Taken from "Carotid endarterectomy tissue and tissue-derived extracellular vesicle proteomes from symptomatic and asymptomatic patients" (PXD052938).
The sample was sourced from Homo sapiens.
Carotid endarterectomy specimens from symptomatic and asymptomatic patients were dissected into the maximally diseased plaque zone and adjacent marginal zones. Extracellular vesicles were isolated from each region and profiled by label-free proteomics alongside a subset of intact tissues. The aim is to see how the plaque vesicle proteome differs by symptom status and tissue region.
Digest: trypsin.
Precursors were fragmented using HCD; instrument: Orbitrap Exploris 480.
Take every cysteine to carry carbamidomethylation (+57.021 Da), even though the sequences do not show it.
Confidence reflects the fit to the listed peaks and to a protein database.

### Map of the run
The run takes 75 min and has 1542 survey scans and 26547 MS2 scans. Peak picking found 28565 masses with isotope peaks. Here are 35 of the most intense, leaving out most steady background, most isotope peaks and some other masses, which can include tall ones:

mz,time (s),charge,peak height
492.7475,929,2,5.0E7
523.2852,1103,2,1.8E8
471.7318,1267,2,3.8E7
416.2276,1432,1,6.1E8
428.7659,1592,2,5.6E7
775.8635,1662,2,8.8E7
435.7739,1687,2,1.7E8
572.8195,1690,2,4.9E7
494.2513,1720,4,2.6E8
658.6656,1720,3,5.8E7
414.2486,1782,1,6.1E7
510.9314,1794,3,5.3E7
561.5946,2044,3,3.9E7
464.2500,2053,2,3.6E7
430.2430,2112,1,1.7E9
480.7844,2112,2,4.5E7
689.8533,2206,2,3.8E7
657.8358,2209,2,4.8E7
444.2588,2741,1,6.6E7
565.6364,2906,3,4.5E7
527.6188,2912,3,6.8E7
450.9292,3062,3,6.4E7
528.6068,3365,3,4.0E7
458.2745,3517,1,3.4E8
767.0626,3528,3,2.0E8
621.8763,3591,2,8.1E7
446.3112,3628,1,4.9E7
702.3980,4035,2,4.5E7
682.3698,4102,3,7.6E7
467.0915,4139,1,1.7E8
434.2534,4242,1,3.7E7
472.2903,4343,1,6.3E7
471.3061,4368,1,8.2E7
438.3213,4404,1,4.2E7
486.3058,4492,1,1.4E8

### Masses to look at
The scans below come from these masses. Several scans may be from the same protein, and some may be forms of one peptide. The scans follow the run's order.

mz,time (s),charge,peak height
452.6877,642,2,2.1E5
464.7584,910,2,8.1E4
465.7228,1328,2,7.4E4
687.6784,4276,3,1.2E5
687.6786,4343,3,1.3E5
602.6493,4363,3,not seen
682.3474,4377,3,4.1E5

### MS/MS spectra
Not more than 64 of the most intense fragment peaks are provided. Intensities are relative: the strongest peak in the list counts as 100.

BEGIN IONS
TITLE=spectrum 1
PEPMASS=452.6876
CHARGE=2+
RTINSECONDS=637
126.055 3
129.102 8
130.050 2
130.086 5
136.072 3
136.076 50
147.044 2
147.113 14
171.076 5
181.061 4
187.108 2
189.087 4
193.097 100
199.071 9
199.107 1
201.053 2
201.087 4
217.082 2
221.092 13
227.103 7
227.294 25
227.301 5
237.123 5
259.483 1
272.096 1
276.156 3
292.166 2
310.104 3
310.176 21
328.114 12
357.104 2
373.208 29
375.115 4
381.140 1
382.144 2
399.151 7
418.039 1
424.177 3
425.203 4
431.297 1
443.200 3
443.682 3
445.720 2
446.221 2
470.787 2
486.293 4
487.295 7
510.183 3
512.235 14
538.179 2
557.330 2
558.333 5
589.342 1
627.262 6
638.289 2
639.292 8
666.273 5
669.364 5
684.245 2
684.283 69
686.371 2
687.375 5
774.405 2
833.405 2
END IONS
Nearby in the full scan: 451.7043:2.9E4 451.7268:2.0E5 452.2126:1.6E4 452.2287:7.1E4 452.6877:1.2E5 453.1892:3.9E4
Peak identities: 147.11 -> y1 | 310.18 -> y2 | 425.20 -> y3 | 512.24 -> y4 | 627.26 -> y5 | 684.28 -> y6 | 424.18 -> y7 2+ | 221.09 -> b2 | 129.10 -> y1-H2O | 130.09 -> y1-NH3 | 292.17 -> y2-H2O | 666.27 -> y6-H2O | 193.10 -> a2 | 443.68 -> parent-H2O 2+ | 375.12 -> internal GN(deam)SD | 136.08 -> imm(Y)
Interpretation: GYGN(deam)SDYK, very high, 99%

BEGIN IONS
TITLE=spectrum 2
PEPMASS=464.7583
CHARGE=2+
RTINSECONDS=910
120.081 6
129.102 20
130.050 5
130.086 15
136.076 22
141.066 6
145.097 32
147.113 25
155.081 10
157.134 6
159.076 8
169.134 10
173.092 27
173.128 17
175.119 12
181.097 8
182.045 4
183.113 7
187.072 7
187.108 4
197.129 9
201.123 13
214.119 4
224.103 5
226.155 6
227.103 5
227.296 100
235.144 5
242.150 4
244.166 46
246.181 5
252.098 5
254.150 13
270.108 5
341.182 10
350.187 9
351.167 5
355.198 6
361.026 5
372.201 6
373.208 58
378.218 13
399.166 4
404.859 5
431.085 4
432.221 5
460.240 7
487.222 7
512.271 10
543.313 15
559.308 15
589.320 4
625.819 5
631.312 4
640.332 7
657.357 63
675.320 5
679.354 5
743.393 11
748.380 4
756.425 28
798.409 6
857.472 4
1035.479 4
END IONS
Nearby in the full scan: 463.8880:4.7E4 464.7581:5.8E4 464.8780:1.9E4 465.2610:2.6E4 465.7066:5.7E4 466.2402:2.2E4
Peak identities: 147.11 -> y1 | 373.21 -> y3 | 543.31 -> y5 | 657.36 -> y6 | 756.43 -> y7 | 857.47 -> y8 | 173.09 -> b2 | 129.10 -> y1-H2O | 130.09 -> y1-NH3 | 355.20 -> y3-H2O | 640.33 -> y6-NH3 | 155.08 -> b2-H2O | 254.15 -> b3-H2O | 145.10 -> a2 | 244.17 -> a3 | 173.13 -> internal TV-CO | 183.11 -> internal TV-H2O | 201.12 -> internal TV | 214.12 -> internal VN | 227.10 -> internal PE
Interpretation: ATVNGLPEK, very high, 98%

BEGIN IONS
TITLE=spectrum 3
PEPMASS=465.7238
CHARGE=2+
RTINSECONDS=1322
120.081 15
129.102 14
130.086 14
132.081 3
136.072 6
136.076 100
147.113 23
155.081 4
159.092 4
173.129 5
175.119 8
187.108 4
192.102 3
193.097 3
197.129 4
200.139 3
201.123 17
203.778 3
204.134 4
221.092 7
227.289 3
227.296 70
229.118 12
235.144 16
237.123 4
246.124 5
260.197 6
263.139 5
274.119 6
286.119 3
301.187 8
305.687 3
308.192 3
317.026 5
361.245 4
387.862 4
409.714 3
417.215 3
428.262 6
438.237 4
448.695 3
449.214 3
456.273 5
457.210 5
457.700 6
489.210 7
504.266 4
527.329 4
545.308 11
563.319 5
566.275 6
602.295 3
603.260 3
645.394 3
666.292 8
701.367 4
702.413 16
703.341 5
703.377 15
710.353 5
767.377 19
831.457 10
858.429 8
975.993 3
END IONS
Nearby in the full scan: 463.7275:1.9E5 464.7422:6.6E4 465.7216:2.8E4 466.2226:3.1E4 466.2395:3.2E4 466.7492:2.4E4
Peak identities: 147.11 -> y1 | 260.20 -> y2 | 361.25 -> y3 | 563.32 -> y4 | 710.35 -> y5 | 767.38 -> y6 | 221.09 -> b2 | 129.10 -> y1-H2O | 130.09 -> y1-NH3 | 545.31 -> y4-H2O | 703.38 -> y6-CH4SO | 193.10 -> a2 | 457.21 -> parent-NH3 2+ | 417.22 -> internal W(ox)TI | 136.08 -> imm(Y) | 159.09 -> imm(W)
Interpretation: YGM(ox)W(ox)TIK, high, 90%

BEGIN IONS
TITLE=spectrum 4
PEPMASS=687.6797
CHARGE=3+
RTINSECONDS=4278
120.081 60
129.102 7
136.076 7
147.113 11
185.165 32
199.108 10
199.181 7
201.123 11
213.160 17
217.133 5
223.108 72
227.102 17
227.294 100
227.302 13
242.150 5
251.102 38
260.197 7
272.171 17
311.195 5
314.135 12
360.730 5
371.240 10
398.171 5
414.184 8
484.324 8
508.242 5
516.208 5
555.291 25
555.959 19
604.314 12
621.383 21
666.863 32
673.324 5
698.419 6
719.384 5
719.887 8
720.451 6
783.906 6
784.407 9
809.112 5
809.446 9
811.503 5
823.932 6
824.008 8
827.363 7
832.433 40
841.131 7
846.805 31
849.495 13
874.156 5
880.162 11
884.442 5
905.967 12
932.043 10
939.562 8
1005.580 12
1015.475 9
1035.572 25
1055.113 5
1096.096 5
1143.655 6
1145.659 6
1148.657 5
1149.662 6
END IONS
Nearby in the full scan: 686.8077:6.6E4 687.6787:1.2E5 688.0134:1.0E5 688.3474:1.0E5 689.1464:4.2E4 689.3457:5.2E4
Peak identities: 272.17 -> y2 | 371.24 -> y3 | 484.32 -> y4 | 621.38 -> y5 | 311.20 -> y5 2+ | 720.45 -> y6 | 360.73 -> y6 2+ | 849.50 -> y7 | 1035.57 -> y8 | 1148.66 -> y9 | 719.38 -> y11 2+ | 783.91 -> y12 2+ | 832.43 -> y13 2+ | 555.29 -> y13 3+ | 905.97 -> y14 2+ | 604.31 -> y14 3+ | 251.10 -> b2 | 398.17 -> b3 | 666.86 -> y10-H2O 2+ | 223.11 -> a2 | 185.17 -> internal LV-CO | 199.11 -> internal PE-CO | 213.16 -> internal LV | 227.10 -> internal PE | 314.14 -> internal PES | 516.21 -> internal PESW(ox) | 120.08 -> imm(F) | 136.08 -> imm(Y) | 719.89 -> y11 2+ isotope | 784.41 -> y12 2+ isotope | 1149.66 -> y9 isotope
Interpretation: SYFPESW(ox)LWEVHLVPR, moderate, 70%

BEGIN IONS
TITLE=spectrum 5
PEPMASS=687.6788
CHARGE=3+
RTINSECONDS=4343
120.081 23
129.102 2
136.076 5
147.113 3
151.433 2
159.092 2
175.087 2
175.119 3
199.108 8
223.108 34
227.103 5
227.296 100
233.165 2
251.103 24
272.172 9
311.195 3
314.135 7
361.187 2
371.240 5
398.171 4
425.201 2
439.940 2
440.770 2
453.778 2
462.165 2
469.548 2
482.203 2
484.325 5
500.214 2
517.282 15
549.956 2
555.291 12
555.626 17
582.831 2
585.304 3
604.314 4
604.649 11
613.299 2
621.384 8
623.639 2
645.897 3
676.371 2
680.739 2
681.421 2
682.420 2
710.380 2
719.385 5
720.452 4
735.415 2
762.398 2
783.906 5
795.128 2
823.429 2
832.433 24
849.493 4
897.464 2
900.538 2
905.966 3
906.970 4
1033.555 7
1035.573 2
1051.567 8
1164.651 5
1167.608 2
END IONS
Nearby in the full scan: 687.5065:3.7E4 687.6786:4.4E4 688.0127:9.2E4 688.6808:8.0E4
Peak identities: 175.12 -> y1 | 272.17 -> y2 | 371.24 -> y3 | 484.33 -> y4 | 621.38 -> y5 | 311.20 -> y5 2+ | 720.45 -> y6 | 849.49 -> y7 | 1051.57 -> y8 | 1164.65 -> y9 | 582.83 -> y9 2+ | 719.39 -> y11 2+ | 783.91 -> y12 2+ | 832.43 -> y13 2+ | 555.29 -> y13 3+ | 905.97 -> y14 2+ | 604.31 -> y14 3+ | 251.10 -> b2 | 398.17 -> b3 | 1033.56 -> y8-H2O | 517.28 -> y8-H2O 2+ | 710.38 -> y11-H2O 2+ | 823.43 -> y13-H2O 2+ | 223.11 -> a2 | 199.11 -> internal PE-CO | 227.10 -> internal PE | 314.14 -> internal PES | 500.21 -> internal PESW | 613.30 -> internal PESWL | 120.08 -> imm(F) | 136.08 -> imm(Y) | 159.09 -> imm(W) | 555.63 -> y13 3+ isotope
Interpretation: SYFPESWLW(ox)EVHLVPR, moderate, 75%

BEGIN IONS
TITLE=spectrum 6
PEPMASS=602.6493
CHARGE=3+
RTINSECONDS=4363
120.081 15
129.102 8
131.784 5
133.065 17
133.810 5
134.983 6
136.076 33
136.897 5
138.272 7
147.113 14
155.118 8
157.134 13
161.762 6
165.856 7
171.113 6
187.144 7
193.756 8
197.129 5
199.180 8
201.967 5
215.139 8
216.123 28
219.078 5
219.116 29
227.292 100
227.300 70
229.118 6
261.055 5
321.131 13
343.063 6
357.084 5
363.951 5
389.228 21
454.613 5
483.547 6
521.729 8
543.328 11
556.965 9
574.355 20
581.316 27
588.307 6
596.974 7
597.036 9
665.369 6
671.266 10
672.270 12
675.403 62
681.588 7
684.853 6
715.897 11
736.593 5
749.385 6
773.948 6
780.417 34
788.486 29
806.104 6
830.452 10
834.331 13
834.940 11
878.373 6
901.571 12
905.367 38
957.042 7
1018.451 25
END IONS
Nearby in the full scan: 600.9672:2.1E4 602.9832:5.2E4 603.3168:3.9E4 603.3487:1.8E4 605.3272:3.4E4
Peak identities: none
Interpretation: no peptide assigned

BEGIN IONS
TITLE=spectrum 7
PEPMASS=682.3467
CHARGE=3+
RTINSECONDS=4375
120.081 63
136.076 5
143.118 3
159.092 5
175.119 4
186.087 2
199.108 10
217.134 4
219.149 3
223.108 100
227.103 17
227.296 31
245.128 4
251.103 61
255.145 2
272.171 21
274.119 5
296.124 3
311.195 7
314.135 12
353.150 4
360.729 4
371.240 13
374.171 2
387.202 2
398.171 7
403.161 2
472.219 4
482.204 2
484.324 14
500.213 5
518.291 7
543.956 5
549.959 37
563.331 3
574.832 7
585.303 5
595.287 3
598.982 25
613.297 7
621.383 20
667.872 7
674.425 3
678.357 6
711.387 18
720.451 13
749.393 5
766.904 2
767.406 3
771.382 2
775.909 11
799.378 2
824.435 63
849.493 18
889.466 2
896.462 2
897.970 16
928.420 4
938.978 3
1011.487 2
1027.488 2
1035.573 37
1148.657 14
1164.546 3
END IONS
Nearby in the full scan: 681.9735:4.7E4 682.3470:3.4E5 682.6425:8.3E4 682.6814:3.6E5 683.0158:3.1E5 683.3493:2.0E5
Peak identities: 175.12 -> y1 | 272.17 -> y2 | 371.24 -> y3 | 484.32 -> y4 | 621.38 -> y5 | 311.20 -> y5 2+ | 720.45 -> y6 | 360.73 -> y6 2+ | 849.49 -> y7 | 1035.57 -> y8 | 518.29 -> y8 2+ | 1148.66 -> y9 | 574.83 -> y9 2+ | 667.87 -> y10 2+ | 711.39 -> y11 2+ | 775.91 -> y12 2+ | 824.44 -> y13 2+ | 549.96 -> y13 3+ | 897.97 -> y14 2+ | 598.98 -> y14 3+ | 251.10 -> b2 | 398.17 -> b3 | 255.15 -> y2-NH3 | 766.90 -> y12-H2O 2+ | 223.11 -> a2 | 199.11 -> internal PE-CO | 217.13 -> internal FP-CO | 227.10 -> internal PE | 245.13 -> internal FP | 274.12 -> internal SW | 296.12 -> internal PES-H2O | 314.14 -> internal PES | 374.17 -> internal FPE | 387.20 -> internal SWL | 403.16 -> internal ESW | 500.21 -> internal PESW | 613.30 -> internal PESWL | 799.38 -> internal PESWLW | 120.08 -> imm(F) | 136.08 -> imm(Y) | 159.09 -> imm(W) | 767.41 -> y12-H2O 2+ isotope
Interpretation: SYFPESWLWEVHLVPR, very high, 99%
Looks chimeric with: GQNDLM(ox)GTAEDFADQFLR (3+, m/z 681.97): 186.09 -> b2 | 563.33 -> y4 | 678.36 -> y5 | 749.39 -> y6 | 896.46 -> y7 | 1011.49 -> y8

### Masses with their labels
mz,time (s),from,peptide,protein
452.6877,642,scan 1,GYGN(deam)SDYK,C5
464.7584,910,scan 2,ATVNGLPEK,LAIR1
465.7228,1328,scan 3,YGM(ox)W(ox)TIK,C5
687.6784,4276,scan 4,SYFPESW(ox)LWEVHLVPR (uncertain),"C5, if the peptide is right"
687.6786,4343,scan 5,SYFPESWLW(ox)EVHLVPR (uncertain),"C5, if the peptide is right"
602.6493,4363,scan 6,unlabelled,-
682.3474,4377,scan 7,SYFPESWLWEVHLVPR,C5

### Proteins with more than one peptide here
- Scans 1, 3 and 7: 3 peptides of Complement C5 (C5, P01031). These scans cover residues 196-202, 767-782 and 1393-1400 of its 1676 residues. Scans 4 and 5 may belong here too.